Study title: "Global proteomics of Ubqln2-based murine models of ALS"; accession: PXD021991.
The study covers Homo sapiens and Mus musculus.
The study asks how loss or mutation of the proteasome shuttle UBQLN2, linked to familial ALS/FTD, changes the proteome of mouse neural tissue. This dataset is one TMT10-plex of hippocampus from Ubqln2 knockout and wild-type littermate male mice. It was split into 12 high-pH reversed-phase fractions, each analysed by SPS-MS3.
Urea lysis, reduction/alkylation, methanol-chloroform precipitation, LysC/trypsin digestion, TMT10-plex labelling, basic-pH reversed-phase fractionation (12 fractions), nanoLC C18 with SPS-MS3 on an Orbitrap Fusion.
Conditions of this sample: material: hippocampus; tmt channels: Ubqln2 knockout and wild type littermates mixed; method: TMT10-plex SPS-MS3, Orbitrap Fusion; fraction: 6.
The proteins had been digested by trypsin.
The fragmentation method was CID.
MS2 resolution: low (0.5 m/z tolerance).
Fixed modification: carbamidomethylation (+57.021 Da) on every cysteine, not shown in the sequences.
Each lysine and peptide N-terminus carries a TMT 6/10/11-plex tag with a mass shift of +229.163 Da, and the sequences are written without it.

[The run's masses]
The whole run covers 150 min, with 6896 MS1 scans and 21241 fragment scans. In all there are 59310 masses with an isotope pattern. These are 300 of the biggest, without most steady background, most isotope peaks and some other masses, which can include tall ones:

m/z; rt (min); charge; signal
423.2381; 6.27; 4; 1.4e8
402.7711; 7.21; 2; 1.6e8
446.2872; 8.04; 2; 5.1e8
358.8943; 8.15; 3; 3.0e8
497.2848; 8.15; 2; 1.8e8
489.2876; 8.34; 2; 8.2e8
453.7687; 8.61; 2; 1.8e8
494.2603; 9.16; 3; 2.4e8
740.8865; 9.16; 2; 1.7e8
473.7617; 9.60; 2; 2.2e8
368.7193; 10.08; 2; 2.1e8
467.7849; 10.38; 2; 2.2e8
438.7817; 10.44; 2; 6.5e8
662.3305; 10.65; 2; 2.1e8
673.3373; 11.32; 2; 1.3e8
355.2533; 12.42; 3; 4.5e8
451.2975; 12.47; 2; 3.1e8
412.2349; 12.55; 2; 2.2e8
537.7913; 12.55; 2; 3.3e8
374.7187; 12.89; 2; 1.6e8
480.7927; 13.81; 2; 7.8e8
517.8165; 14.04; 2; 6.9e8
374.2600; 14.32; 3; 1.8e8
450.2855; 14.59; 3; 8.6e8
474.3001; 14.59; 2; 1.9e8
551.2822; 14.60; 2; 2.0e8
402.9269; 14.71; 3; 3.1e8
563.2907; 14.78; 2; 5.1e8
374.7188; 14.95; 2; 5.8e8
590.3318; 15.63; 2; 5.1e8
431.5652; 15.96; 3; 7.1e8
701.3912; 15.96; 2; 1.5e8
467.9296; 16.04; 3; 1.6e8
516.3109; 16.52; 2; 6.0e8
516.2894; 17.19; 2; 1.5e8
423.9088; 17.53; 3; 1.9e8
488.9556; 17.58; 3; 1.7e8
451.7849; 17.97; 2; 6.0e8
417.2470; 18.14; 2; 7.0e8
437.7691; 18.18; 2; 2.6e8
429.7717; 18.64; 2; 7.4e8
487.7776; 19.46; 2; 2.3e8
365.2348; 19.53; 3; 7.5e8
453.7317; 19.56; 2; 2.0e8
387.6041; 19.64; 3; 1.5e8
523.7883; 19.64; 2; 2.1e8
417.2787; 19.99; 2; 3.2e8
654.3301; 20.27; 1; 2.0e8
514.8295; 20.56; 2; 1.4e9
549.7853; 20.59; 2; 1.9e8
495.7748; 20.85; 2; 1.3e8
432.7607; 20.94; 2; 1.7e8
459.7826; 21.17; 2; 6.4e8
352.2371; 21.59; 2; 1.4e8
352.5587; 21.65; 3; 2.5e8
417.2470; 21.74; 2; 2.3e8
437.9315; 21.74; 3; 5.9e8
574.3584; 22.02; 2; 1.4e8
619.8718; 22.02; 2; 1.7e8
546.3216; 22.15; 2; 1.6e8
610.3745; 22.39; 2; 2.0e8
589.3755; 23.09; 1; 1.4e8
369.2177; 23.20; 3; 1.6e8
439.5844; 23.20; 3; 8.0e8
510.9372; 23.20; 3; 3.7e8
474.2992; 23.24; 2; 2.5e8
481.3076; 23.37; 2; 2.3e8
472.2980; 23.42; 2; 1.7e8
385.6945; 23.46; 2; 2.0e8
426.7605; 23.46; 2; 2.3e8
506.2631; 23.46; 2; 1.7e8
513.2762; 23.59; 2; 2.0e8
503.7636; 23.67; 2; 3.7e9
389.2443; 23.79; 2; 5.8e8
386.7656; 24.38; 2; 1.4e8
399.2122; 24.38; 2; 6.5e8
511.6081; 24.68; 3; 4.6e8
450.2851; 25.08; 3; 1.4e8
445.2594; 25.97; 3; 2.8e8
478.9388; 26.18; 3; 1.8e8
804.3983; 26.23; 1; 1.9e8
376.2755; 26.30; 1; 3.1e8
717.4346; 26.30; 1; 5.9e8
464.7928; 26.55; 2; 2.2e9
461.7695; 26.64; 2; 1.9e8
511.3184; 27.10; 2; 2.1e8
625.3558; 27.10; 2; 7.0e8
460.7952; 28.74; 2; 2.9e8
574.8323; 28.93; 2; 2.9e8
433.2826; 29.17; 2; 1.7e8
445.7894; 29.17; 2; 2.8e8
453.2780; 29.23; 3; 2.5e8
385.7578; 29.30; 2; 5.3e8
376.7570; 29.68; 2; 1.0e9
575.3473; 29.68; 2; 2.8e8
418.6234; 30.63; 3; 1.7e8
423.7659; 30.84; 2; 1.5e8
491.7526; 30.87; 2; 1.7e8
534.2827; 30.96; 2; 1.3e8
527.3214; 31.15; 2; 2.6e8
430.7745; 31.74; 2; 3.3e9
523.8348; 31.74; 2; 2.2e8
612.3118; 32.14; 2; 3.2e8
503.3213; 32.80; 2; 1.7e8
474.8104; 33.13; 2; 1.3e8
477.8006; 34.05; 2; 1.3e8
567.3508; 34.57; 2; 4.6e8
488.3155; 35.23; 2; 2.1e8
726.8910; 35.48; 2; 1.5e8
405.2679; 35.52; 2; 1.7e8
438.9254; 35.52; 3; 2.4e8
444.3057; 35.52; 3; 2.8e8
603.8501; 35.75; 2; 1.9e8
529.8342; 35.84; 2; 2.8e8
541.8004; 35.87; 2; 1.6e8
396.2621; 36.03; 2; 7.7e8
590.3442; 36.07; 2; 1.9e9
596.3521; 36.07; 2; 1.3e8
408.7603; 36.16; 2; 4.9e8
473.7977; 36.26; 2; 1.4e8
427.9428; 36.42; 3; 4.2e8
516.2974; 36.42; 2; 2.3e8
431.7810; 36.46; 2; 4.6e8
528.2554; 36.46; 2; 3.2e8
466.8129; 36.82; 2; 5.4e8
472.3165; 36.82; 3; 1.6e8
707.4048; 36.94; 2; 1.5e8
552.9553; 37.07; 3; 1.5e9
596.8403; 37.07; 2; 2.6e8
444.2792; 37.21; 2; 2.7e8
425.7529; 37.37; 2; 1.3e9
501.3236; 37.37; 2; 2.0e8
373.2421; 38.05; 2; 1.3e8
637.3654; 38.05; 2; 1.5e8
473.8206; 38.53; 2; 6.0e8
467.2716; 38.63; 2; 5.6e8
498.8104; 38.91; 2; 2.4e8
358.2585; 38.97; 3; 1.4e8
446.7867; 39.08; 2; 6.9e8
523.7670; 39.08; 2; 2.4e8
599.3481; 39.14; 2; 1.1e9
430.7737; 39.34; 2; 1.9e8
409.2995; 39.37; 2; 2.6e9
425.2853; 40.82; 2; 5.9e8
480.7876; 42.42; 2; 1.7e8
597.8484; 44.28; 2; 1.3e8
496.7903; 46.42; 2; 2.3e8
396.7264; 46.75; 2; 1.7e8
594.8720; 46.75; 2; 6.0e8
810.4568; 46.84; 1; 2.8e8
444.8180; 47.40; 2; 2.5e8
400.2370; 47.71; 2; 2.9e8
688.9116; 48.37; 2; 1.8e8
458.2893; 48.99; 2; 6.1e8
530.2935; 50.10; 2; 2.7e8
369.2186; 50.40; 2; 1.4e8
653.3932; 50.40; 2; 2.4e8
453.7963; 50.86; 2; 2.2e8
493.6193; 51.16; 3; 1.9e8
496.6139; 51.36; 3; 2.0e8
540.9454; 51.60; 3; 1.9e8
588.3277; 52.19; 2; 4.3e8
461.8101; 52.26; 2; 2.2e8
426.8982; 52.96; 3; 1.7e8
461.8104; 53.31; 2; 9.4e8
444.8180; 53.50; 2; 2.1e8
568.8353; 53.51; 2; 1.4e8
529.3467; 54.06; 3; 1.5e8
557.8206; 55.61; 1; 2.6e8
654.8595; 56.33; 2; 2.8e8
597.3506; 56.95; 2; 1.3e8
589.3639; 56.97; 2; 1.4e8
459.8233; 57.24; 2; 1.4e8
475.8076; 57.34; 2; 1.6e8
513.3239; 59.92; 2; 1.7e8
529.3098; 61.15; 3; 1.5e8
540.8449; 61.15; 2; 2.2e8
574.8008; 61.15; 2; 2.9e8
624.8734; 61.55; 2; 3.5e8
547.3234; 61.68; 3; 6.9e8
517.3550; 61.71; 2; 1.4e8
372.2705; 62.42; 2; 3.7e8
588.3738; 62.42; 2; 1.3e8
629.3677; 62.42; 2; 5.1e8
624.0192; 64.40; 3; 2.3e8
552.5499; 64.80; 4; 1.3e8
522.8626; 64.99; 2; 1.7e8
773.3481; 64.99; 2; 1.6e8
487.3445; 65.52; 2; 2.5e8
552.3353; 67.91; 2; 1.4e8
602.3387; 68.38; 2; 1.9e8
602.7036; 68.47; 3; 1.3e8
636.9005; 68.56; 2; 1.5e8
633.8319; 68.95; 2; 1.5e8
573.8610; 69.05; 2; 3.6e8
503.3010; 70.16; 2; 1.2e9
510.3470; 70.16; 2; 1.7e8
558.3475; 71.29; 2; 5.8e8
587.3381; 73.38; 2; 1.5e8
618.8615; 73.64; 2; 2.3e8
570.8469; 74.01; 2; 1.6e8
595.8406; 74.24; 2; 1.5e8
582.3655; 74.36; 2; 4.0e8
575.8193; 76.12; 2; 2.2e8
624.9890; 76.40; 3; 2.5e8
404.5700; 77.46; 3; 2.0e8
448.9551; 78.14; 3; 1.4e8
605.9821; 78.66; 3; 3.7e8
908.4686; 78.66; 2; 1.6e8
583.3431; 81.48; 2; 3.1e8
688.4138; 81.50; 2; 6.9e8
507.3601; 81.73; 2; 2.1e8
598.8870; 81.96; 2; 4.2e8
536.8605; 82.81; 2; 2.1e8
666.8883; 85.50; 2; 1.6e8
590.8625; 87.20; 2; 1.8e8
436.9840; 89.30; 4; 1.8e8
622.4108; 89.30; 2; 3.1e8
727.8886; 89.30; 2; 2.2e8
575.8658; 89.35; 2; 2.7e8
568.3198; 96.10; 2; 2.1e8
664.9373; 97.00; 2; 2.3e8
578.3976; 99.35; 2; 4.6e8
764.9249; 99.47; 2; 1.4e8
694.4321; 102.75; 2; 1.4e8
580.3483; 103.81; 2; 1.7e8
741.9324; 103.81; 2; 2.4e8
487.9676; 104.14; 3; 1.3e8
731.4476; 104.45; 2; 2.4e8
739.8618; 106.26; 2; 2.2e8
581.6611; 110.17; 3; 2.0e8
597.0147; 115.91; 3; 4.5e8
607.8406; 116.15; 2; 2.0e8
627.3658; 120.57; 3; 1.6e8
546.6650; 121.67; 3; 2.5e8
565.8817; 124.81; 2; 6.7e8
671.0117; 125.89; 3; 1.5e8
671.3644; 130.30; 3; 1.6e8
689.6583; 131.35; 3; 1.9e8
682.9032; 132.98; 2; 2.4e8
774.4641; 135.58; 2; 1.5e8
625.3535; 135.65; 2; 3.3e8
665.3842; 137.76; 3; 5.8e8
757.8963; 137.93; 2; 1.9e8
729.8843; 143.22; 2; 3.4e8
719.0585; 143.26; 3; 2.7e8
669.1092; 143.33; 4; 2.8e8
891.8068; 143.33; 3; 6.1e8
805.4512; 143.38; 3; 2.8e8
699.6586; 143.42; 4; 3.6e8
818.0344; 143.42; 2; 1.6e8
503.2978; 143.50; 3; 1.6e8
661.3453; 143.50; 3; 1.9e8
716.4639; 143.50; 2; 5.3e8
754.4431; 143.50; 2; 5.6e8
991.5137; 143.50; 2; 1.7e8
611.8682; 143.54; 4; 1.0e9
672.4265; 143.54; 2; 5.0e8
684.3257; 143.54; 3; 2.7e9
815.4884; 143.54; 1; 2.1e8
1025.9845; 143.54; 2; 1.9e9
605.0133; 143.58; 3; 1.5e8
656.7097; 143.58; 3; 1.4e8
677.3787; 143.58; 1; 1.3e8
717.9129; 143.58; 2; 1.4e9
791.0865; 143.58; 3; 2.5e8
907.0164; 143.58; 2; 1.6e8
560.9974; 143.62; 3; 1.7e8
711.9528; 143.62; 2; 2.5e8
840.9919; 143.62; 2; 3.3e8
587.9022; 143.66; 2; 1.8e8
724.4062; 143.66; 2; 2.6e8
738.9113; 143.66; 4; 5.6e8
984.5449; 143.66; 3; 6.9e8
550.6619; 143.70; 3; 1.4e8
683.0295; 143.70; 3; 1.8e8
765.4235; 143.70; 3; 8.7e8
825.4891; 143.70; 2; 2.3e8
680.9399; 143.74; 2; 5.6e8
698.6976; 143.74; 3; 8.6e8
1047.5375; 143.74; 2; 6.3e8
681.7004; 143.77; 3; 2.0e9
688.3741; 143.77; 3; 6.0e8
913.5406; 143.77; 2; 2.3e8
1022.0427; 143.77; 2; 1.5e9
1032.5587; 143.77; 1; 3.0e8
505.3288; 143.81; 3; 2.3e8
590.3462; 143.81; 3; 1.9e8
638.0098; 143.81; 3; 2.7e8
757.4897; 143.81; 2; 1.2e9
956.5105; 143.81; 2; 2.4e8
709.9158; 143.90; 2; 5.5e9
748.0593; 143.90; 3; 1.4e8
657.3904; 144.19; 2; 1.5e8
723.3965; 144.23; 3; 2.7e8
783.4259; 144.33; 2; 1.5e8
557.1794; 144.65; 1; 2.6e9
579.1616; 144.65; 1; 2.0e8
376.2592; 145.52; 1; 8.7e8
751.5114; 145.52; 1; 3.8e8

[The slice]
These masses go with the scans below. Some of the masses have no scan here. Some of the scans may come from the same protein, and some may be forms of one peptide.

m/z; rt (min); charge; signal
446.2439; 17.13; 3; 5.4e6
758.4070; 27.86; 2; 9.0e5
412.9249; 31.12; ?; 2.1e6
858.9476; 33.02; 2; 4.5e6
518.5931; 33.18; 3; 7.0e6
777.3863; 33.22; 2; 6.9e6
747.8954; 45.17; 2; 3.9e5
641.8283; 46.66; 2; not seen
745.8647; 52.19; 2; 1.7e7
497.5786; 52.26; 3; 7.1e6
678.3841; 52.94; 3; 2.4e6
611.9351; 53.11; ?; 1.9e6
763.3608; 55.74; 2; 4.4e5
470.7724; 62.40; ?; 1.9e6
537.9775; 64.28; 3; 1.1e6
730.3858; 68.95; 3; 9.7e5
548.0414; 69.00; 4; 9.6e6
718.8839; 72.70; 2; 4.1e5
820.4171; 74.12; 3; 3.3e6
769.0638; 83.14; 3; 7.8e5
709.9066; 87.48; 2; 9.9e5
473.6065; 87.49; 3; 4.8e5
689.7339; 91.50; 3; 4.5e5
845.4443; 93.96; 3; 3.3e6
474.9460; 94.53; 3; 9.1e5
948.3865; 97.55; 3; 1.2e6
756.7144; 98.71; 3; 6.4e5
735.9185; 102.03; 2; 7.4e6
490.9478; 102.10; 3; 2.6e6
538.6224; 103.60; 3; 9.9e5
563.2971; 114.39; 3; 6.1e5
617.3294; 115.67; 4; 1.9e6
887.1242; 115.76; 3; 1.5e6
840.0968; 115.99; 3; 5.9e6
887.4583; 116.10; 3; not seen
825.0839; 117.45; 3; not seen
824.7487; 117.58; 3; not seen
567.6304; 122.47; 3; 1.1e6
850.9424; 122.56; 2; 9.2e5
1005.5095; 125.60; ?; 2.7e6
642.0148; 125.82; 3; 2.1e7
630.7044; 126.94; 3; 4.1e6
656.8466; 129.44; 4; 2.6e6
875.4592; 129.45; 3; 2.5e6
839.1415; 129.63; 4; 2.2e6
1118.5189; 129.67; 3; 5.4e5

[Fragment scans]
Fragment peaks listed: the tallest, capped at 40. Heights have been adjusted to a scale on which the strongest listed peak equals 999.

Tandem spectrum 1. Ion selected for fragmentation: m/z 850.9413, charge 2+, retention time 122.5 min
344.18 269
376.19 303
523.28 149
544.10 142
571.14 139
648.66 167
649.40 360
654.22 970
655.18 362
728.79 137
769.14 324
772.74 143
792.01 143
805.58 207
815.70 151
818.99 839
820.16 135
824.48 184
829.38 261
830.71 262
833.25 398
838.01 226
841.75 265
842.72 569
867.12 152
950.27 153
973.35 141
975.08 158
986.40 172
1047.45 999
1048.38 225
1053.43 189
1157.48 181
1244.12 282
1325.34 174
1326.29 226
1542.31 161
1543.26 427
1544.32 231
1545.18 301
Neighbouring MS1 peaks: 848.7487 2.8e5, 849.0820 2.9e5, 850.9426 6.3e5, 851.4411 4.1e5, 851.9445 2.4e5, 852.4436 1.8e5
Annotation: {"376.19": "y1 +K", "523.28": "y2 +F", "654.22": "y3 +M", "769.14": "y4 +D", "1157.48": "y7 +CEV", "344.18": "b1 +N", "544.10": "b3 +IS", "833.25": "b5 +CE", "1047.45": "b7 +VD", "1325.34": "b9 +MF", "841.75": "precursor-H2O^2", "842.72": "precursor-NH3^2", "655.18": "y3 isotope", "1048.38": "b7 isotope"}
Hits:
1. NISCEVDMFK - firm, 99%
From: Polyribonucleotide nucleotidyltransferase 1, mitochondrial (Pnpt1, Q8K1R3)

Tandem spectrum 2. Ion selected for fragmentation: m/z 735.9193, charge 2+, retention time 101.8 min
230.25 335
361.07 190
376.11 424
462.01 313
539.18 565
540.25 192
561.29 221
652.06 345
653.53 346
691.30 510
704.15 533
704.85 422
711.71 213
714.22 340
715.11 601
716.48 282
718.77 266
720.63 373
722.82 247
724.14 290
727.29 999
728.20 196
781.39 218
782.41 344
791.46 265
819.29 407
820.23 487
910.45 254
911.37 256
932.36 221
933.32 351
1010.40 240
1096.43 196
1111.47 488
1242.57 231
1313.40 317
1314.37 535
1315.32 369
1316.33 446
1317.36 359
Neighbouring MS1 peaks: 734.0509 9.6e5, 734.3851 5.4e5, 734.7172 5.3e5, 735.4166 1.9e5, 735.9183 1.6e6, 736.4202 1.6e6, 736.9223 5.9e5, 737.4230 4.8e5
Annotation: {"376.11": "y1 +K", "539.18": "y2 +Y", "781.39": "y4 +EI", "910.45": "y5 +E", "361.07": "b1 +M", "462.01": "b2 +T", "561.29": "b3 +V", "819.29": "b5 +EE", "932.36": "b6 +I", "540.25": "y2 isotope"}
Hits:
1. MTVEEIYK - firm, 99%
From: Flotillin-1 (Flot1, O08917)

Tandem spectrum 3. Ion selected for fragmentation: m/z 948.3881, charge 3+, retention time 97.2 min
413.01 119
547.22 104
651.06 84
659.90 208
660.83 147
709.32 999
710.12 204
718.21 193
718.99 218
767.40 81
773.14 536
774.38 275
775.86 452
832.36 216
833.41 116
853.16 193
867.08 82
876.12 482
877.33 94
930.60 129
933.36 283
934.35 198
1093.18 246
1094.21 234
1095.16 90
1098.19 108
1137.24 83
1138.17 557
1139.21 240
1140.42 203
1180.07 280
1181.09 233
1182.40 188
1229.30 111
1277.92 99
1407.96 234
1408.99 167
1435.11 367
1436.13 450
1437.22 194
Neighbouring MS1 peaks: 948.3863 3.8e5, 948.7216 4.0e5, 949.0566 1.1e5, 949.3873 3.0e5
Annotation: {"773.14": "y6", "933.36": "y7 +C", "1093.18": "y8 +C", "1180.07": "y9 +S", "853.16": "y14^2", "1138.17": "b7", "718.21": "b10^2 +PTV", "775.86": "b11^2 +D", "832.36": "b12^2 +L", "876.12": "b13^2 +S", "1229.30": "b18^2", "709.32": "b10-H2O^2", "547.22": "y4 or y8^2", "934.35": "y7 isotope", "1139.21": "b7 isotope", "1181.09": "y9 isotope"}
Hits:
1. MVCDCENPTVDLSCCPECDPR - good, 90%
From: Protein kinase C-binding protein NELL2 (Nell2, Q61220)

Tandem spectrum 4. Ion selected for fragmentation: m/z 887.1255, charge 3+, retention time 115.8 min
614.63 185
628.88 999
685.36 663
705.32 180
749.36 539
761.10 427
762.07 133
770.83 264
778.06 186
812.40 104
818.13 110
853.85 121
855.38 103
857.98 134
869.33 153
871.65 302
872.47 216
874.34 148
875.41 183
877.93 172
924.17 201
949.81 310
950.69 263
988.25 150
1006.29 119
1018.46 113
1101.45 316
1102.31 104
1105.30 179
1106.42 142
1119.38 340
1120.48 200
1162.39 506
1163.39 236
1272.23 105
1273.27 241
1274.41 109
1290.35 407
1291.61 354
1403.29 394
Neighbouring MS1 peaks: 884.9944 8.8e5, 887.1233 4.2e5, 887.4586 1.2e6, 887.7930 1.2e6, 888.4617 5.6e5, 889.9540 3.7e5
Annotation: {"761.10": "y7", "1018.46": "y9 +EQ", "1105.30": "y10 +S", "1162.39": "y11 +G", "1290.35": "y12 +Q", "1403.29": "y13 +I", "770.83": "y14^2 +H", "877.93": "y16^2 +TI", "614.63": "y17^3 +S", "705.32": "b4", "818.13": "b5 +L", "1006.29": "b7 +ST", "1119.38": "b8 +I", "628.88": "b9^2 +H", "685.36": "b10^2 +I", "749.36": "b11^2 +Q", "778.06": "b12^2 +G", "949.81": "b15^2 +SEQ", "988.25": "b7-H2O", "1101.45": "b8-H2O", "812.40": "b13-H2O^2", "762.07": "y7 isotope", "1102.31": "b8-H2O isotope", "1120.48": "b8 isotope", "1163.39": "y11 isotope"}
Hits:
1. SMQELSTIHIQGSEQPSLTTSR - tentative, 50%
2. SMQELSTLHIQGSEQPSLTTSR - tentative, 50%
The I/L forms fit the peaks equally well.
From: A-type voltage-gated potassium channel KCND3 (Kcnd3, Q9Z0V1)

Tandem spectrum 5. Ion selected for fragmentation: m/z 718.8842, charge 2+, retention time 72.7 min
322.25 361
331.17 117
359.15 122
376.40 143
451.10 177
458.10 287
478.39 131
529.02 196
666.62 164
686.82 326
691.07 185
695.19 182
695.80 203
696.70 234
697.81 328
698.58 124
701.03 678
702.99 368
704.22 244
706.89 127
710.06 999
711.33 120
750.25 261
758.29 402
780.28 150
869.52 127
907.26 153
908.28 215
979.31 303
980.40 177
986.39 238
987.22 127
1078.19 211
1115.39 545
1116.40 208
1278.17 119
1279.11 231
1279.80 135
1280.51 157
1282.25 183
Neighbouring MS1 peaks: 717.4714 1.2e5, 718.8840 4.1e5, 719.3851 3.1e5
Annotation: {"451.10": "y3 +EFR", "908.28": "y7", "979.31": "y8 +A", "359.15": "b1 +E", "458.10": "b2 +V", "529.02": "b3 +A", "758.29": "b5 +TQ", "986.39": "b7 +VE", "1115.39": "b8 +E", "331.17": "a1 or y5-H2O^2", "710.06": "precursor-H2O^2", "980.40": "y8 isotope", "987.22": "b7 isotope", "1116.40": "b8 isotope"}
Hits:
1. EVATQVEEFR - firm, 98%
From: DNA-directed RNA polymerase, mitochondrial (Polrmt, Q8BKF1)

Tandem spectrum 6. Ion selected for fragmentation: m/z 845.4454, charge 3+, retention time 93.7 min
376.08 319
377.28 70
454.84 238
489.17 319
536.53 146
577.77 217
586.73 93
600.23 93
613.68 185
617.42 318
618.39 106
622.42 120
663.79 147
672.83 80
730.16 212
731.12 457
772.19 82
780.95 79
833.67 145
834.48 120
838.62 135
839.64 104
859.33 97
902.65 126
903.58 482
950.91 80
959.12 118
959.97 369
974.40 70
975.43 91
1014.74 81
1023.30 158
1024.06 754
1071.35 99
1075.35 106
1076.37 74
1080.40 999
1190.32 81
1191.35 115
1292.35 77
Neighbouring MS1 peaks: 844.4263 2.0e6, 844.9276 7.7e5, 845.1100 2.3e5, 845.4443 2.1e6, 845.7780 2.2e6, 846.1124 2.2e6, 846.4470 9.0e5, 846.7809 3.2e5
Annotation: {"376.08": "y1 +K", "489.17": "y2 +L", "617.42": "y3 +Q", "859.33": "y5 +EL", "974.40": "y6 +D", "1075.35": "y7 +T", "1190.32": "y8 +D", "454.84": "b6^2", "1071.35": "b7 +Y", "536.53": "b7^2", "586.73": "b8^2 +T", "622.42": "b9^2 +A", "780.95": "b12^2 +TDT", "838.62": "b13^2 +D", "902.65": "b14^2 +E", "959.12": "b15^2 +L", "1023.30": "b16^2 +Q", "1080.40": "b17^2 +L", "600.23": "y3-NH3", "613.68": "b9-NH3^2 or b9-H2O^2", "663.79": "b10-H2O^2 or y15-H2O^3", "672.83": "b10^2 or y10-H2O^2", "730.16": "b11^2 or y4", "772.19": "b12-NH3^2 or b12-H2O^2", "950.91": "b15-NH3^2 or b15-H2O^2", "618.39": "y3 isotope", "1076.37": "y7 isotope"}
Hits:
1. VQAQHDYTATDTDELQLK - firm, 99%
From: Myc box-dependent-interacting protein 1 (Bin1, O08539)

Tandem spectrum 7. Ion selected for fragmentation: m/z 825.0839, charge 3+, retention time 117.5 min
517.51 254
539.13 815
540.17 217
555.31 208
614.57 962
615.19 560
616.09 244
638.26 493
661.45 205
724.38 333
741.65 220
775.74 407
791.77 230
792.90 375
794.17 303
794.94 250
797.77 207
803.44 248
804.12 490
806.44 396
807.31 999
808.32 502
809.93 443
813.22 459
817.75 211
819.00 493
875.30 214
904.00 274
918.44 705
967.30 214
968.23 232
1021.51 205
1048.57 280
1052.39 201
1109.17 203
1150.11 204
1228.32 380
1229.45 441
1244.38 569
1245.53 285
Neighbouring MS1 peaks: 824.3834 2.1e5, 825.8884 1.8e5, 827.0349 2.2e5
Annotation: {"539.13": "y2 +YK", "638.26": "y3 +V", "804.12": "y11^2", "555.31": "b8^2", "661.45": "b10^2 +IV", "967.30": "b15^2", "819.00": "precursor-H2O^3", "540.17": "y2 isotope"}
Hits:
1. SPSSYDNEIVMMNHVYK selected as M+1 - tentative, 55%
2. none of these - tentative, 45%
From: Microtubule-associated serine/threonine-protein kinase 1 (Mast1, Q9R1L5), if the peptide is right

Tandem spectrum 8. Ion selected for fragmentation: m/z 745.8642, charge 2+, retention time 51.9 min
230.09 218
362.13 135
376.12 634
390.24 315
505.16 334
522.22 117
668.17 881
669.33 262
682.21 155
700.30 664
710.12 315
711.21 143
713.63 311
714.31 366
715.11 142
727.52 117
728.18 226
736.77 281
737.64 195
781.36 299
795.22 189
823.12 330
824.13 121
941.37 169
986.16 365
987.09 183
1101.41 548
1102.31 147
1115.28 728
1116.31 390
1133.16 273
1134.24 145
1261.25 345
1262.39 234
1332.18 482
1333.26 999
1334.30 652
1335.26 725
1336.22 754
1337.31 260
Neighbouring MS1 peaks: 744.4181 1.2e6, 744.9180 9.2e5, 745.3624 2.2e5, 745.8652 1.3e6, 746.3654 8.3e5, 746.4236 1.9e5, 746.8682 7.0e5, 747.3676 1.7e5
Annotation: {"376.12": "y1 +K", "505.16": "y2 +E", "668.17": "y3 +Y", "781.36": "y4 +I", "941.37": "y5 +C", "1101.41": "y6 +C", "390.24": "b1 +C", "710.12": "b3 +CC", "823.12": "b4 +I", "986.16": "b5 +Y", "1115.28": "b6 +E", "362.13": "a1", "522.22": "a2", "682.21": "a3", "795.22": "a4", "736.77": "precursor-H2O^2", "669.33": "y3 isotope", "711.21": "b3 isotope", "824.13": "b4 isotope", "987.09": "b5 isotope", "1102.31": "y6 isotope", "1116.31": "b6 isotope"}
Hits:
1. CCCIYEK - firm, 99%
From: E3 ubiquitin-protein ligase PPP1R11 (Ppp1r11, Q8K1L5)

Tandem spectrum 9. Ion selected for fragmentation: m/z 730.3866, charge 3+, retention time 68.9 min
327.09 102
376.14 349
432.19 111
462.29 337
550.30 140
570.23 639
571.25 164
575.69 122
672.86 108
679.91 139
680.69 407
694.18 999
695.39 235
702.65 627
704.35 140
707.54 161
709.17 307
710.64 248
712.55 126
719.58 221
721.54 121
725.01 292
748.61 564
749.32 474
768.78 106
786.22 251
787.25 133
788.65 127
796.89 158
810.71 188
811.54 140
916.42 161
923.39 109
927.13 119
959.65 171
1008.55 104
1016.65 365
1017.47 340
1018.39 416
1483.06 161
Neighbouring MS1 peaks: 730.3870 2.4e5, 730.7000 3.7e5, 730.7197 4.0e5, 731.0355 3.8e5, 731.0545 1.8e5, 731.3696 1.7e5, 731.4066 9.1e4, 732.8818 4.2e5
Annotation: {"702.65": "y11^2", "916.42": "y14^2 +WLE", "786.22": "b4", "923.39": "b5 +H", "462.29": "b5^2", "704.35": "b9^2", "768.78": "b10^2 +E", "959.65": "b13^2 +QPR", "787.25": "b4 isotope"}
Hits:
1. QWLEHVQQEEQPRPR - firm, 99%
From: Intersectin-1 (Itsn1, Q9Z0R4)

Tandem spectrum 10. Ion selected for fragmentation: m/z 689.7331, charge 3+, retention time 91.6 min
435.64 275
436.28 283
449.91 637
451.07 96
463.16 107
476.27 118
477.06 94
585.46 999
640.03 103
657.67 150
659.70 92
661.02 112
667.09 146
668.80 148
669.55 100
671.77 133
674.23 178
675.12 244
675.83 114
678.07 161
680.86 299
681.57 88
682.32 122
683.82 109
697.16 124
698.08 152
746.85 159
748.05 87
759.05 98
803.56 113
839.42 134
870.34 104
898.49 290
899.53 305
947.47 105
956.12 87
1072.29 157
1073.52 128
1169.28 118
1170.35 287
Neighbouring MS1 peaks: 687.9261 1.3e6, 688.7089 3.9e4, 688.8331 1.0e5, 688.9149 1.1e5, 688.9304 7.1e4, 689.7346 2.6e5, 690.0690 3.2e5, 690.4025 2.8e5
Annotation: {"674.23": "y6", "1072.29": "y10", "1169.28": "y11 +P", "585.46": "y11^2", "898.49": "b4", "449.91": "b4^2", "640.03": "b8^2", "697.16": "b9^2 +D", "746.85": "b10^2 +V", "803.56": "b11^2 +I", "683.82": "precursor-H2O^3"}
Hits:
1. KTPLPPGEDVIASER - firm, 99%
From: Trafficking protein particle complex subunit 11 (Trappc11, B2RXC1)

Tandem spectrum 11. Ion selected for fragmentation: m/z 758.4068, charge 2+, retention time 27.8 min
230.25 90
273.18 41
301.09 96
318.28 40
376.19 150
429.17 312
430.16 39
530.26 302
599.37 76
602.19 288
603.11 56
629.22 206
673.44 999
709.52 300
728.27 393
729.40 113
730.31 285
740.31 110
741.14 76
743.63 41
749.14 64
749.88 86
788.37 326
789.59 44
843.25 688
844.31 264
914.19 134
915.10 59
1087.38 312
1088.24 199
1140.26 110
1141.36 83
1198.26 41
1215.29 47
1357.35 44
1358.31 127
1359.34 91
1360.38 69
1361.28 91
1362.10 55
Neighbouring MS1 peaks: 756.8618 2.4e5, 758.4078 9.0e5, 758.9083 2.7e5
Annotation: {"376.19": "y1 +K", "602.19": "y3 +PE", "673.44": "y4 +A", "788.37": "y5 +N[Deamidated]", "1087.38": "y8 +PSD", "301.09": "b1 +A", "429.17": "b2 +Q", "728.27": "b5 +PSD", "843.25": "b6 +N[Deamidated]", "914.19": "b7 +A", "599.37": "y9-H2O^2", "273.18": "a1", "749.14": "precursor-H2O^2", "430.16": "b2 isotope", "603.11": "y3 isotope", "729.40": "b5 isotope", "844.31": "b6 isotope", "915.10": "b7 isotope", "1088.24": "y8 isotope"}
Hits:
1. AQPSDN[Deamidated]APEK - firm, 99%
From: Myc box-dependent-interacting protein 1 (Bin1, O08539)

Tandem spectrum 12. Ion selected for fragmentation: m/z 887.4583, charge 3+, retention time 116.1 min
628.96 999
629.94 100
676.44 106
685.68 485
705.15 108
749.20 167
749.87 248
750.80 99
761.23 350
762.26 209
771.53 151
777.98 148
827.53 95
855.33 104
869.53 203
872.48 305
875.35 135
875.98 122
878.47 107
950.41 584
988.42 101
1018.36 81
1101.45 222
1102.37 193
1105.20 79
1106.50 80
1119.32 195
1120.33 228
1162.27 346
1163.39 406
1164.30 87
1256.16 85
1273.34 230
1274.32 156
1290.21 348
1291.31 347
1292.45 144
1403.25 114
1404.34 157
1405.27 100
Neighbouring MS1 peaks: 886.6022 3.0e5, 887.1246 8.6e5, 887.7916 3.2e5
Annotation: {"761.23": "y7", "1018.36": "y9 +EQ", "1105.20": "y10 +S", "1162.27": "y11 +G", "1290.21": "y12 +Q", "827.53": "y15^2 +IHI", "1106.50": "y20^2", "705.15": "b4", "1119.32": "b8", "628.96": "b9^2 +H", "685.68": "b10^2 +I", "749.20": "b11^2 +Q", "777.98": "b12^2 +G", "950.41": "b15^2 +SEQ", "1101.45": "b8-H2O", "762.26": "y7 isotope", "1291.31": "y12 isotope"}
Hits:
1. SMQELSTIHIQGSEQPSLTTSR selected as M+1 - tentative, 45%
2. SMQELSTLHIQGSEQPSLTTSR selected as M+1 - tentative, 45%
3. none of these - speculative, 10%
The I/L forms fit the peaks equally well.
From: A-type voltage-gated potassium channel KCND3 (Kcnd3, Q9Z0V1)

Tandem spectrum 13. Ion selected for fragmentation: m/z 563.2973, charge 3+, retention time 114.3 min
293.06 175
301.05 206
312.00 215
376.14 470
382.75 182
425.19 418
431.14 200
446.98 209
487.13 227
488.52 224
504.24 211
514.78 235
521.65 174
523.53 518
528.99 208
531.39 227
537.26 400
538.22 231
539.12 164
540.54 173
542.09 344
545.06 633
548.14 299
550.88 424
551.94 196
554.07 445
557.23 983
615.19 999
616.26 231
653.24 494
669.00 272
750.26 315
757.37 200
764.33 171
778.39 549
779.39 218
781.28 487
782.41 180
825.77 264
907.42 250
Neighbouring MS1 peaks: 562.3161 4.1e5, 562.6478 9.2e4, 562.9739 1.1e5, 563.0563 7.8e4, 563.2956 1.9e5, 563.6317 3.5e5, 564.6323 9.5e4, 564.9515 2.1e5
Annotation: {"312.00": "y2 +HR", "425.19": "y3 +L", "538.22": "y4 +L", "653.24": "y5 +D", "781.28": "y6 +Q", "537.26": "y8^2 +YE", "487.13": "b2 +WA", "615.19": "b3 +Q", "778.39": "b4 +Y", "907.42": "b5 +E", "757.37": "b10^2", "764.33": "y6-NH3", "557.23": "precursor-H2O^3", "616.26": "b3 isotope", "779.39": "b4 isotope", "782.41": "y6 isotope"}
Hits:
1. WAQYEQDLLHR - firm, 99%
From: Protein phosphatase 1 regulatory inhibitor subunit 16B (Ppp1r16b, Q8VHQ3)

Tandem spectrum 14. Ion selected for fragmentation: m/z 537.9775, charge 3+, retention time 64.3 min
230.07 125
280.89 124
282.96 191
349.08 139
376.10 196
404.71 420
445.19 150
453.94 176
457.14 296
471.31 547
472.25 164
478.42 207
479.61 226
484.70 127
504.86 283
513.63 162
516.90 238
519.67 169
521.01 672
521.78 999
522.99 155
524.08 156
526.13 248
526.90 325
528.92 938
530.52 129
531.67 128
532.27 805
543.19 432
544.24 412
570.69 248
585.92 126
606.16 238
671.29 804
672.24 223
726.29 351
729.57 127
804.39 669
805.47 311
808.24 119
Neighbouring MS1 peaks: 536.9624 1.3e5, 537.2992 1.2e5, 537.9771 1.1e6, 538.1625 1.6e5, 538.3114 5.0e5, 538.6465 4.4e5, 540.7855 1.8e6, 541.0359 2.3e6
Annotation: {"543.19": "y5", "671.29": "y6 +Q", "808.24": "y7 +H", "404.71": "y7^2", "445.19": "b2 +QS", "804.39": "b5 +VPY", "471.31": "b6^2 +H", "570.69": "b8^2 +QA", "606.16": "b9^2 +A", "532.27": "precursor-H2O^3", "672.24": "y6 isotope", "805.47": "b5 isotope"}
Hits:
1. QSVPYHQAALLR - firm, 99%
From: Junctophilin-4 (JPH4, Q96JJ6, Homo sapiens)

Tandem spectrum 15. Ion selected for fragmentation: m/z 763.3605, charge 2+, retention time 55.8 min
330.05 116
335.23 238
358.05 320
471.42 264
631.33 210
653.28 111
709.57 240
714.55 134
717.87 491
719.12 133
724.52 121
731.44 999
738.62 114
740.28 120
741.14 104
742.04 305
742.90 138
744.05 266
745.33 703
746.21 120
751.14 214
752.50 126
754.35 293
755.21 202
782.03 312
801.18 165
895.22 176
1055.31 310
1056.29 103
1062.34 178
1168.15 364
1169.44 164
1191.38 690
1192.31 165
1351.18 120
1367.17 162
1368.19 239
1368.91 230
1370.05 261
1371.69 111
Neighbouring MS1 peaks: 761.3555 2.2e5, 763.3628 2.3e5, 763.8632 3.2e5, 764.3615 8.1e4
Annotation: {"335.23": "y2 +CR", "782.03": "y6", "895.22": "y7 +L", "1055.31": "y8 +C", "1168.15": "y9 +L", "358.05": "b1 +Q", "631.33": "b3 +LC", "744.05": "b4 +L", "801.18": "b5 +G", "1062.34": "b7 +CT", "1191.38": "b8 +E", "330.05": "a1", "754.35": "precursor-H2O^2", "1056.29": "y8 isotope", "1192.31": "b8 isotope"}
Hits:
1. QLCLGCTECR - firm, 99%
From: F-box only protein 10 (Fbxo10, Q7TQF2)

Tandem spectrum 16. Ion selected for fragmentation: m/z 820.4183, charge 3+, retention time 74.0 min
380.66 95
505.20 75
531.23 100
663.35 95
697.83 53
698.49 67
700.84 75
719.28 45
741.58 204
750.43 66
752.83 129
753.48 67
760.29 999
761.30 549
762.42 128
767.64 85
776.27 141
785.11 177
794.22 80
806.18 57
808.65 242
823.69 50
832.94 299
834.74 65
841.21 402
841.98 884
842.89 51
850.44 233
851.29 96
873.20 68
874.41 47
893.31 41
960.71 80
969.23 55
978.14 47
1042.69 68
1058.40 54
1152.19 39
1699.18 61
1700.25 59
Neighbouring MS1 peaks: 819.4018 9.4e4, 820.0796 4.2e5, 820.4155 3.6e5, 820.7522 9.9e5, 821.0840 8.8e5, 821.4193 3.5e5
Annotation: {"505.20": "y2 +EK", "663.35": "y4 +SA", "760.29": "y5 +P", "380.66": "y5^2", "873.20": "y6 +I", "960.71": "y7 +S", "531.23": "b3 +MAV", "719.28": "b5 +TS", "806.18": "b6 +S", "893.31": "b7 +S", "750.43": "b15^2", "794.22": "b16^2 +S", "850.44": "b17^2 +I", "978.14": "b20^2 +PSA", "1042.69": "b21^2 +E", "697.83": "b14-H2O^2", "741.58": "b15-H2O^2", "785.11": "b16-H2O^2", "841.21": "b17-H2O^2", "761.30": "y5 isotope"}
Hits:
1. MAVTSSSGGSSGSSSSIPSAEK - good, 90%
From: Myosin phosphatase Rho-interacting protein (Mprip, Q5SWZ5)

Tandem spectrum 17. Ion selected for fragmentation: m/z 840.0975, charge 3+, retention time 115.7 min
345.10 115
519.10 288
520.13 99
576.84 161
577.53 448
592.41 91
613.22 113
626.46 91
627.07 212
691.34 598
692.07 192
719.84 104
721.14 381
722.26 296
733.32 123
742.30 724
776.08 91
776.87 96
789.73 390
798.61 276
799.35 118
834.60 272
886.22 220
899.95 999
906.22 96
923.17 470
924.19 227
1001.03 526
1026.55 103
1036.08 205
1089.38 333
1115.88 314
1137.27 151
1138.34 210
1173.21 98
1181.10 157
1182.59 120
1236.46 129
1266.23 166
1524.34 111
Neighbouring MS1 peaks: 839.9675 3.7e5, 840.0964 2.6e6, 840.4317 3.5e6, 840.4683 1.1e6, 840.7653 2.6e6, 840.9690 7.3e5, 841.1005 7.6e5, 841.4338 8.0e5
Annotation: {"519.10": "y4", "721.14": "y6 +SD", "923.17": "y8 +SD", "1137.27": "y10 +TI", "1266.23": "y11 +E", "577.53": "b8^2", "691.34": "b10^2 +VE", "742.30": "b11^2 +T", "798.61": "b12^2 +I", "899.95": "b14^2 +SD", "1115.88": "b18^2", "906.22": "y8-NH3", "733.32": "b11-NH3^2 or b11-H2O^2", "789.73": "b12-H2O^2 or b12-NH3^2", "520.13": "y4 isotope", "924.19": "y8 isotope"}
Hits:
1. WRPSIGVQVETISDSDTENR - good, 90%
From: Disks large-associated protein 3 (Dlgap3, Q6PFD5)

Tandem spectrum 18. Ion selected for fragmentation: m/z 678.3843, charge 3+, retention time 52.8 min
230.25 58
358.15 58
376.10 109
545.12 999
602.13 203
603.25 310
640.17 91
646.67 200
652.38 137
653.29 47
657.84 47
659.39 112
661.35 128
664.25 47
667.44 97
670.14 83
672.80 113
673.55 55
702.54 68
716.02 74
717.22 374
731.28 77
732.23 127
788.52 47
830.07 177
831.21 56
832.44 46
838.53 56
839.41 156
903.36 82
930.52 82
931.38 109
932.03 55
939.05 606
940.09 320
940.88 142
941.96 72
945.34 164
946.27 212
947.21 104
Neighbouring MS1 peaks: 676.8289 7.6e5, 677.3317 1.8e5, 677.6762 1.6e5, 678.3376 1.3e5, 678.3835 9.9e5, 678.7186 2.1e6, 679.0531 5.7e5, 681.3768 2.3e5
Annotation: {"376.10": "y1 +K", "602.13": "y3 +PE", "545.12": "y5^2 +KE", "838.53": "y10^2", "945.34": "b6", "657.84": "y7-H2O^2"}
Hits:
1. QTIEEDKEPEK - good, 95%
From: Protein PALS1 (Pals1, Q9JLB2)

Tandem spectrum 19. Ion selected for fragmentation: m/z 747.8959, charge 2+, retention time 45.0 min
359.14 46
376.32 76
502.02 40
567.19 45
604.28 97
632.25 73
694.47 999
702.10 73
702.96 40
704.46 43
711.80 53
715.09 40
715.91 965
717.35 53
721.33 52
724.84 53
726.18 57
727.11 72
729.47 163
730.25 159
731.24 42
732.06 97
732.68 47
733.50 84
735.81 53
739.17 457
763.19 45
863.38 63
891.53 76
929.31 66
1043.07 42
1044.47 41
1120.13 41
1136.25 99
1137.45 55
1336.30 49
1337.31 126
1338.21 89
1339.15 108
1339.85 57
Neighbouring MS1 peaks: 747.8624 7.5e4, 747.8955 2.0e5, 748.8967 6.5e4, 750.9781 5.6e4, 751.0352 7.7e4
Annotation: {"376.32": "y1 +K", "732.06": "y4 +QNN", "1136.25": "y7 +CIM", "632.25": "b3 +ECI", "763.19": "b4 +M", "891.53": "b5 +Q", "604.28": "y3 or a3", "739.17": "precursor-H2O^2", "1137.45": "y7 isotope"}
Hits:
1. ECIMQNNK - fair, 70%
2. none of these - speculative, 30%
From: F-box only protein 10 (Fbxo10, Q7TQF2), if the peptide is right

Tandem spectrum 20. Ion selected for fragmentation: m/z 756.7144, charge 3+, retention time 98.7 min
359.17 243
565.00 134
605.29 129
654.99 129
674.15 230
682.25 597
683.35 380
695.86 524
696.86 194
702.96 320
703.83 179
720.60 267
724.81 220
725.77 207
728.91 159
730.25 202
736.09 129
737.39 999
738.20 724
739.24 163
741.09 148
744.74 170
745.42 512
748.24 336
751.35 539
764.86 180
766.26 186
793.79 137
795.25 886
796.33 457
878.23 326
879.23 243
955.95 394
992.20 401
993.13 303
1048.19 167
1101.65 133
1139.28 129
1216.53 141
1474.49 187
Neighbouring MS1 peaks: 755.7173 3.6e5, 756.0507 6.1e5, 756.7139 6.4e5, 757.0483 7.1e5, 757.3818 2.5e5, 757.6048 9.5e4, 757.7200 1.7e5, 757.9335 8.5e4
Annotation: {"605.29": "y5", "878.23": "y7 +LC", "992.20": "y8 +N", "565.00": "y9^2 +H", "1216.53": "y10 +S", "737.39": "y12^2 +PC", "793.79": "y13^2 +L", "955.95": "y16^2 +PII", "359.17": "b1 +E", "682.25": "b4 +PII", "795.25": "b5 +L", "1139.28": "b8 +PCS", "695.86": "b10^2 +HN", "796.33": "b5 isotope", "993.13": "y8 isotope"}
Hits:
1. EPIILPCSHNLCQACAR - firm, 99%
From: E3 ubiquitin-protein ligase TRIM9 (Trim9, Q8C7M3)

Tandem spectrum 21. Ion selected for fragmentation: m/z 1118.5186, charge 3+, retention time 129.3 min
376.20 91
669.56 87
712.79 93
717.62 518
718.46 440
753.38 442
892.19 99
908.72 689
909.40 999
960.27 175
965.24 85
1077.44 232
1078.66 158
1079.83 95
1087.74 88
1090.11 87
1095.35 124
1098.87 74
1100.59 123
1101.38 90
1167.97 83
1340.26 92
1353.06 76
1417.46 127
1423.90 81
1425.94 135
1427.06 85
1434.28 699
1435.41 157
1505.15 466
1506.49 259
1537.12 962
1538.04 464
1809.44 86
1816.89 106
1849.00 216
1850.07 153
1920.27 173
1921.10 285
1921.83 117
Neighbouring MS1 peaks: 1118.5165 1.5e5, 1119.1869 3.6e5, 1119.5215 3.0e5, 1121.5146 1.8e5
Annotation: {"376.20": "y1 +K", "669.56": "y9^2", "753.38": "y11^2 +AP", "1816.89": "y14 +PDV", "909.40": "y14^2", "1167.97": "y18^2", "712.79": "b10^2", "1849.00": "b14", "1425.94": "b23^2", "1850.07": "b14 isotope"}
Hits:
1. SPEMSMQEDCIPDVAPMQTDEQTQK - good, 90%
From: Protein O-GlcNAcase (Oga, Q9EQQ9)

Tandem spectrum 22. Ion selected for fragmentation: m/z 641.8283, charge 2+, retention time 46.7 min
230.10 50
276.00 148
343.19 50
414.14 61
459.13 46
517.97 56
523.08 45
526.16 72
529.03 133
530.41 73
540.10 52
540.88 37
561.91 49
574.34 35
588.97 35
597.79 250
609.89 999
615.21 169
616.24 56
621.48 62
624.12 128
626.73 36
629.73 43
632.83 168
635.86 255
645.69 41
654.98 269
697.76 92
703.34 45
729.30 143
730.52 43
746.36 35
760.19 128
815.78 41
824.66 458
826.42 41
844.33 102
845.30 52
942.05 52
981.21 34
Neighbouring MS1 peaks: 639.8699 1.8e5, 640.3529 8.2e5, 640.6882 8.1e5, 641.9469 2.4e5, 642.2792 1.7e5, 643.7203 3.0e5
Annotation: nothing assigned
Hits: none found

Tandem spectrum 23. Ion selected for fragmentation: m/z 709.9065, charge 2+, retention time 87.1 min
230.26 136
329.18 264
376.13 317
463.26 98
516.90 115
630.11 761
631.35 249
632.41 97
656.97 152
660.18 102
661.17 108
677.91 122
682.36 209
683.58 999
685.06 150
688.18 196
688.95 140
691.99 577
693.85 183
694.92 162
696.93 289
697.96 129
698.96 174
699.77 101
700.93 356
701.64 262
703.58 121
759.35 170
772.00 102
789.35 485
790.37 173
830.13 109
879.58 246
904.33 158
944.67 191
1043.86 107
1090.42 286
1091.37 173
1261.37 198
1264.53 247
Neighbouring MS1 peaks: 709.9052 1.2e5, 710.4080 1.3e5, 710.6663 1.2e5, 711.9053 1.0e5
Annotation: {"376.13": "y1 +K", "660.18": "y4 +ANV", "789.35": "y5 +E", "904.33": "y6 +D", "1090.42": "y7 +W", "329.18": "b1 +V", "630.11": "b3 +WD", "759.35": "b4 +E", "700.93": "precursor-H2O^2", "790.37": "y5 isotope", "1091.37": "y7 isotope"}
Hits:
1. VWDEANVK - firm, 99%
From: Serine dehydratase-like (Sdsl, Q8R238)

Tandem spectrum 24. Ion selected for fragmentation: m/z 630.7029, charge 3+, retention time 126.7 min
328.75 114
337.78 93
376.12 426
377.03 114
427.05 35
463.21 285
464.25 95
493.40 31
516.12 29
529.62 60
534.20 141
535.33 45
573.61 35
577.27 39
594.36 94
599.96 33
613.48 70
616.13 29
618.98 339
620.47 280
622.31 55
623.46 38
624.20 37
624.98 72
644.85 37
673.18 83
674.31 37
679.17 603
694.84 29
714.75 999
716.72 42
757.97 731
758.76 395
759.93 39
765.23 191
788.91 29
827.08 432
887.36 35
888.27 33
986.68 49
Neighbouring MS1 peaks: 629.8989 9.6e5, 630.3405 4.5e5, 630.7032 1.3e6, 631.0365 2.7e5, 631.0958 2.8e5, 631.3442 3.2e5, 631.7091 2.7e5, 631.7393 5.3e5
Annotation: {"376.12": "y1 +K", "463.21": "y2 +S", "534.20": "y3 +A", "887.36": "b6", "679.17": "b11^2", "714.75": "b12^2 +A", "757.97": "b13^2 +S", "620.47": "b10-H2O^2", "377.03": "y1 isotope", "464.25": "y2 isotope", "535.33": "y3 isotope"}
Hits:
1. TLENTVVAEAVASK - firm, 99%
From: Diacylglycerol kinase eta (Dgkh, D3YXJ0)

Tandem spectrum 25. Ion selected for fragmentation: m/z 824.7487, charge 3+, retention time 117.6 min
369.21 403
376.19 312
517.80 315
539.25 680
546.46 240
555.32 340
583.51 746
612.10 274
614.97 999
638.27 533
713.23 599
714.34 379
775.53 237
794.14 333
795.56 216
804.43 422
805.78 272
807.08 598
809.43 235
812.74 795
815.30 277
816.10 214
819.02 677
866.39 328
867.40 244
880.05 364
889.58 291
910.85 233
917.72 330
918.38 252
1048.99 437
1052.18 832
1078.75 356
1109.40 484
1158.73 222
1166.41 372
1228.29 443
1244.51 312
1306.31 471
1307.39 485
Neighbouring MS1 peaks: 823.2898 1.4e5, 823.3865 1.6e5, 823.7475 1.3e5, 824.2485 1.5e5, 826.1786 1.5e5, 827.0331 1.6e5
Annotation: {"376.19": "y1 +K", "539.25": "y2 +Y", "638.27": "y3 +V", "775.53": "y4 +H", "889.58": "y5 +N", "1078.75": "y16^2", "866.39": "b6", "1109.40": "b8 +NE", "555.32": "b8^2", "612.10": "b9^2 +I", "917.72": "b14^2", "1048.99": "b16^2 +VY", "546.46": "b8-H2O^2", "819.02": "precursor-H2O^3"}
Hits:
1. SPSSYDNEIVMMNHVYK - firm, 99%
From: Microtubule-associated serine/threonine-protein kinase 1 (Mast1, Q9R1L5)

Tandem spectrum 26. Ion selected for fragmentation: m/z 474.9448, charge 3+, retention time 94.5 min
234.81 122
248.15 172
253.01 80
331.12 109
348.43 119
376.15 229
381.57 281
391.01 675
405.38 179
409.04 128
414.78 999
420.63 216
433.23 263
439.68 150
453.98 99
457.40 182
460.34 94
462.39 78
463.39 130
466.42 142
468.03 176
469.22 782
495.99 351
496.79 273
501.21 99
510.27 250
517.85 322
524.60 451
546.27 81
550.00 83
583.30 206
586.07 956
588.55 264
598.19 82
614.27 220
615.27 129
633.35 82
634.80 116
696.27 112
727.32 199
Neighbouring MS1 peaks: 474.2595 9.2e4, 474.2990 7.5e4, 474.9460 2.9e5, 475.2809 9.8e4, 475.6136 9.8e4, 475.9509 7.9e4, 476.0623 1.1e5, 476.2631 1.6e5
Annotation: nothing assigned
Hits: no confident match

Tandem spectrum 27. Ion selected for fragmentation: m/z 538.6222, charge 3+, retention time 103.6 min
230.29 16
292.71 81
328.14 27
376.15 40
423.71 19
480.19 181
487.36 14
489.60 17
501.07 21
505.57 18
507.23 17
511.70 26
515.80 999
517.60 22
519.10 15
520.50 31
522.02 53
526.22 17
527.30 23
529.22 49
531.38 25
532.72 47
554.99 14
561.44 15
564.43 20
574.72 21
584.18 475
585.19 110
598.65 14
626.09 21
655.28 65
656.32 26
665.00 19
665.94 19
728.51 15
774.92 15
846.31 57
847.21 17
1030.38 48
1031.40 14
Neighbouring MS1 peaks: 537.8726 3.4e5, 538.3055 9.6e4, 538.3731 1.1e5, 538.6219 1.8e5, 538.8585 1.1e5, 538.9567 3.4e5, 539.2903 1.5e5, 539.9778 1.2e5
Annotation: {"584.18": "y5", "292.71": "y5^2", "655.28": "y6 +A", "328.14": "y6^2", "846.31": "b6", "480.19": "b7^2 +L", "1030.38": "b8 +A", "515.80": "b8^2", "564.43": "b9^2 +P", "532.72": "precursor-H2O^3", "585.19": "y5 isotope", "847.21": "b6 isotope", "1031.40": "b8 isotope"}
Hits:
1. LDMGEALAPPSQR - good, 90%
From: Proline-, glutamic acid- and leucine-rich protein 1 (Pelp1, Q9DBD5)

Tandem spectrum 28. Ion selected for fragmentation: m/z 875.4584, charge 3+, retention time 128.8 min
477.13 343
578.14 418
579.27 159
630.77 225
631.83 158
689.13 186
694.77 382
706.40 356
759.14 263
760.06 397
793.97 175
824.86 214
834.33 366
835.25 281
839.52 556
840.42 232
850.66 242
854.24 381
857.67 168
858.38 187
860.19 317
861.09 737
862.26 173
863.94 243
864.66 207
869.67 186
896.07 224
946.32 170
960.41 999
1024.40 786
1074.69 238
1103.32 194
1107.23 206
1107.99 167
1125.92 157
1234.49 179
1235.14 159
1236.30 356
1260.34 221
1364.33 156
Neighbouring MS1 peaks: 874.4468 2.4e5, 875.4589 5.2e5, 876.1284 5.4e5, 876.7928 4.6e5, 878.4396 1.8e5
Annotation: {"477.13": "y2 +TK", "578.14": "y3 +T", "706.40": "y4 +Q", "834.33": "y5 +Q", "1107.23": "y7 +CI", "1236.30": "y8 +E", "1364.33": "y9 +Q", "1260.34": "b8", "630.77": "b8^2", "694.77": "b9^2 +Q", "759.14": "b10^2 +E", "839.52": "b11^2 +C", "896.07": "b12^2 +I", "960.41": "b13^2 +Q", "1024.40": "b14^2 +Q", "1074.69": "b15^2 +T", "689.13": "y4-NH3", "579.27": "y3 isotope"}
Hits:
1. MRDCELLLQECIQQTTK - firm, 99%
From: SEC14-like protein 2 (Sec14l2, Q99J08)

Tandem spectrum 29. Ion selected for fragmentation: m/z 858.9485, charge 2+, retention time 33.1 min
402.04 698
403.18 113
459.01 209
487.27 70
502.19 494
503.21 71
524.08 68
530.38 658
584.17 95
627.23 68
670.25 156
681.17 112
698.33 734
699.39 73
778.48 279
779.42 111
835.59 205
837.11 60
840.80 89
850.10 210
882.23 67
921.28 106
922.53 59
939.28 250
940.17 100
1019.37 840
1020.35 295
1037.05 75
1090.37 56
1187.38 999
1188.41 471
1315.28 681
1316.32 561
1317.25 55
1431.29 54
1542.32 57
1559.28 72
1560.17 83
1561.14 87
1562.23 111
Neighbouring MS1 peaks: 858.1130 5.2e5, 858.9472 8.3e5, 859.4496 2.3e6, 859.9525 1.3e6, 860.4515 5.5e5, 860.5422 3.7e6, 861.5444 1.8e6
Annotation: {"487.27": "y5", "584.17": "y6 +P", "681.17": "y7 +P", "778.48": "y8 +P", "835.59": "y9 +G", "1019.37": "y11 +PS", "1090.37": "y12 +A", "1187.38": "y13 +P", "1315.28": "y15 +GA", "402.04": "b2 +GD", "459.01": "b3 +G", "530.38": "b4 +A", "627.23": "b5 +P", "698.33": "b6 +A", "882.23": "b8 +PS", "939.28": "b9 +G", "921.28": "b9-H2O", "502.19": "a4", "670.25": "a6", "850.10": "precursor-H2O^2", "403.18": "b2 isotope", "699.39": "b6 isotope", "779.42": "y8 isotope", "940.17": "b9 isotope", "1020.35": "y11 isotope", "1188.41": "y13 isotope", "1316.32": "y15 isotope"}
Hits:
1. GDGAPAPSGPPPPGTGR - firm, 99%
From: Receptor expression-enhancing protein 1 (Reep1, Q8BGH4)

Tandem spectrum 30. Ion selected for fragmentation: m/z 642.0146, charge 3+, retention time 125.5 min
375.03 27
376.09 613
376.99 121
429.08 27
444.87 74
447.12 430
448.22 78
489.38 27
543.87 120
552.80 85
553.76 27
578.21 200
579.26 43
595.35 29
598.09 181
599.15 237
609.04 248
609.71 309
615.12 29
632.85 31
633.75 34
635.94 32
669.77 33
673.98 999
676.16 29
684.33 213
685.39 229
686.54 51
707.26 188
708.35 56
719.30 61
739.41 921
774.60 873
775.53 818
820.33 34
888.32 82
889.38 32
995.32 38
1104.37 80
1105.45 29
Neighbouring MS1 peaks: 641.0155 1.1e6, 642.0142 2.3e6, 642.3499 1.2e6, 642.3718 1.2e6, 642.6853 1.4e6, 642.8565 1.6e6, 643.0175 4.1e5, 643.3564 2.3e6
Annotation: {"376.09": "y1 +K", "447.12": "y2 +A", "578.21": "y3 +M", "707.26": "y4 +E", "820.33": "y5 +I", "719.30": "y10^2", "615.12": "b4", "888.32": "b6 +CL", "1104.37": "b8 +SE", "552.80": "b8^2", "609.71": "b9^2 +I", "673.98": "b10^2 +E", "739.41": "b11^2 +M", "774.60": "b12^2 +A", "429.08": "y2-H2O", "543.87": "b8-H2O^2", "635.94": "precursor-H2O^3", "376.99": "y1 isotope", "448.22": "y2 isotope", "579.26": "y3 isotope", "708.35": "y4 isotope", "889.38": "b6 isotope", "1105.45": "b8 isotope"}
Hits:
1. VSAQCLSEIEMAK - firm, 99%
From: Flotillin-1 (Flot1, O08917)

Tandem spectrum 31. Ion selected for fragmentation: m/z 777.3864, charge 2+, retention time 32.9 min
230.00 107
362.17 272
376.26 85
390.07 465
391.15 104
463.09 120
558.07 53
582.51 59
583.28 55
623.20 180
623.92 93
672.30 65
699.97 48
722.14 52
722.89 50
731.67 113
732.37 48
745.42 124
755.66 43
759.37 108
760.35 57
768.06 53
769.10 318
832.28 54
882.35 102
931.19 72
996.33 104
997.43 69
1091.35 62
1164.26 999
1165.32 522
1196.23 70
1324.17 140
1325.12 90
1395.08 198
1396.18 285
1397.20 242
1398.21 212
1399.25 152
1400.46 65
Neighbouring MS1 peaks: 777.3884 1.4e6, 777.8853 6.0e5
Annotation: {"376.26": "y1 +K", "463.09": "y2 +S", "623.20": "y3 +C", "722.14": "y4 +V", "882.35": "y5 +C", "996.33": "y6 +N", "1164.26": "y8 +PA", "390.07": "b1 +C", "558.07": "b3 +PA", "672.30": "b4 +N", "832.28": "b5 +C", "931.19": "b6 +V", "1091.35": "b7 +C", "362.17": "a1", "769.10": "precursor-NH3^2", "391.15": "b1 isotope", "997.43": "y6 isotope", "1165.32": "y8 isotope"}
Hits:
1. CPANCVCSK - firm, 99%
From: NT-3 growth factor receptor (Ntrk3, Q6VNS1)

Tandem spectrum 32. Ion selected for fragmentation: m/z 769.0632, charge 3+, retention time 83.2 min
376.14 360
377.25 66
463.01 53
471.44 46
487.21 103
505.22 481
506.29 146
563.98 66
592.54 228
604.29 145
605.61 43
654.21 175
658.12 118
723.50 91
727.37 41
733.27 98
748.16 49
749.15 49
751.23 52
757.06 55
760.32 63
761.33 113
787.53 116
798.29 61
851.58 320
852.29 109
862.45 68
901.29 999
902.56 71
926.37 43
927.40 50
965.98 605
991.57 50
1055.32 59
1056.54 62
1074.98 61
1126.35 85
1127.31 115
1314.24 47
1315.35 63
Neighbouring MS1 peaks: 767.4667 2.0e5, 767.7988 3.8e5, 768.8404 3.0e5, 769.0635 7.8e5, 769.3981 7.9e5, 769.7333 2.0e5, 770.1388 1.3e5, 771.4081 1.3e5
Annotation: {"376.14": "y1 +K", "505.22": "y2 +E", "604.29": "y3 +V", "733.27": "y4 +E", "862.45": "y5 +E", "727.37": "b4", "798.29": "b5 +A", "926.37": "b6 +Q", "1055.32": "b7 +E", "563.98": "b8^2 +A", "592.54": "b9^2 +G", "658.12": "b10^2 +M", "851.58": "b13^2 +EEE", "901.29": "b14^2 +V", "487.21": "y2-H2O", "377.25": "y1 isotope", "506.29": "y2 isotope"}
Hits:
1. QLQQAQEAGMEEEVEK - firm, 99%
From: Flap endonuclease 1 (Fen1, P39749)

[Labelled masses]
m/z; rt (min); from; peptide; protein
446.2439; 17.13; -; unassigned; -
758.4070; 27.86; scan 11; AQPSDN[Deamidated]APEK; Bin1
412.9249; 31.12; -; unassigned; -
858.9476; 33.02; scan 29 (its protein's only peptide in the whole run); GDGAPAPSGPPPPGTGR; Reep1 (rests on one peptide)
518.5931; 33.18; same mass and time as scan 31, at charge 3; CPANCVCSK; Ntrk3
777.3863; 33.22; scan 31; CPANCVCSK; Ntrk3
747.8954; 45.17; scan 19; ECIMQNNK (uncertain); Fbxo10, if the peptide is right
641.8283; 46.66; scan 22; unassigned; -
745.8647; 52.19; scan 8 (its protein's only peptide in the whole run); CCCIYEK; Ppp1r11 (rests on one peptide)
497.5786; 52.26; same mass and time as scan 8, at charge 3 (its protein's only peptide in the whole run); CCCIYEK; Ppp1r11 (rests on one peptide)
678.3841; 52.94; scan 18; QTIEEDKEPEK; Pals1
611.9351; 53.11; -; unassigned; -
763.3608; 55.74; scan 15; QLCLGCTECR; Fbxo10
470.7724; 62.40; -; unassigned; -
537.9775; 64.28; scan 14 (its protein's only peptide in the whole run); QSVPYHQAALLR; JPH4 (rests on one peptide)
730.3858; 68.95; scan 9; QWLEHVQQEEQPRPR; Itsn1
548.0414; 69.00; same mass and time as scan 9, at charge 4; QWLEHVQQEEQPRPR; Itsn1
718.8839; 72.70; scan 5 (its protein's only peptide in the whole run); EVATQVEEFR; Polrmt (rests on one peptide)
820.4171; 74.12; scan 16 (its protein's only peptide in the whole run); MAVTSSSGGSSGSSSSIPSAEK; Mprip (rests on one peptide)
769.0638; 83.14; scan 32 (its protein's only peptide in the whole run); QLQQAQEAGMEEEVEK; Fen1 (rests on one peptide)
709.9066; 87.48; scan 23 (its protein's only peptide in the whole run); VWDEANVK; Sdsl (rests on one peptide)
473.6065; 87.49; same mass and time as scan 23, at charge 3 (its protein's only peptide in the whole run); VWDEANVK; Sdsl (rests on one peptide)
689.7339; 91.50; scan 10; KTPLPPGEDVIASER; Trappc11
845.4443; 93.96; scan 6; VQAQHDYTATDTDELQLK; Bin1
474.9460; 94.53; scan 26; unassigned; -
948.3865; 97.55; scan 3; MVCDCENPTVDLSCCPECDPR; Nell2
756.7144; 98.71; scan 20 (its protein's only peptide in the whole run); EPIILPCSHNLCQACAR; Trim9 (rests on one peptide)
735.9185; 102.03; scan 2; MTVEEIYK; Flot1
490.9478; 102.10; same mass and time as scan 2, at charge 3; MTVEEIYK; Flot1
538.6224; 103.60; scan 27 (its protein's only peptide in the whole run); LDMGEALAPPSQR; Pelp1 (rests on one peptide)
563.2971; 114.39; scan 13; WAQYEQDLLHR; Ppp1r16b
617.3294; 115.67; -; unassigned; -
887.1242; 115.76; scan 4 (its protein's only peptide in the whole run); SMQELSTIHIQGSEQPSLTTSR (I or L uncertain); Kcnd3 (rests on one peptide)
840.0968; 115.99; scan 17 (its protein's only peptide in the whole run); WRPSIGVQVETISDSDTENR; Dlgap3 (rests on one peptide)
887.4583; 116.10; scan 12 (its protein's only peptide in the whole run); SMQELSTIHIQGSEQPSLTTSR selected as M+1 (I or L uncertain); Kcnd3 (rests on one peptide)
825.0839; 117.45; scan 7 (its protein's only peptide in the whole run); SPSSYDNEIVMMNHVYK selected as M+1 (uncertain); Mast1, if the peptide is right (rests on one peptide)
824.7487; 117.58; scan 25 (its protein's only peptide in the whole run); SPSSYDNEIVMMNHVYK; Mast1 (rests on one peptide)
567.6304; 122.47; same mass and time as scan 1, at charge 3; NISCEVDMFK; Pnpt1
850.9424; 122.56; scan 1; NISCEVDMFK; Pnpt1
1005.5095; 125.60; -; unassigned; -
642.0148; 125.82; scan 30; VSAQCLSEIEMAK; Flot1
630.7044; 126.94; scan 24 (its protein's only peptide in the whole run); TLENTVVAEAVASK; Dgkh (rests on one peptide)
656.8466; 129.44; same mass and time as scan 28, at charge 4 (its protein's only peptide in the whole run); MRDCELLLQECIQQTTK; Sec14l2 (rests on one peptide)
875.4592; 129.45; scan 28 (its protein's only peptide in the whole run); MRDCELLLQECIQQTTK; Sec14l2 (rests on one peptide)
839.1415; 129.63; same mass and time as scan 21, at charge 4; SPEMSMQEDCIPDVAPMQTDEQTQK; Oga
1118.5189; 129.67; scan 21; SPEMSMQEDCIPDVAPMQTDEQTQK; Oga

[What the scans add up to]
- Scans 2 and 30: 2 peptides of Flotillin-1 (Flot1, O08917). These scans cover residues 115-122 and 199-211 of its 428 residues.
- Scans 6 and 11: 2 peptides of Myc box-dependent-interacting protein 1 (Bin1, O08539). These scans cover residues 283-292 and 520-537 of its 588 residues.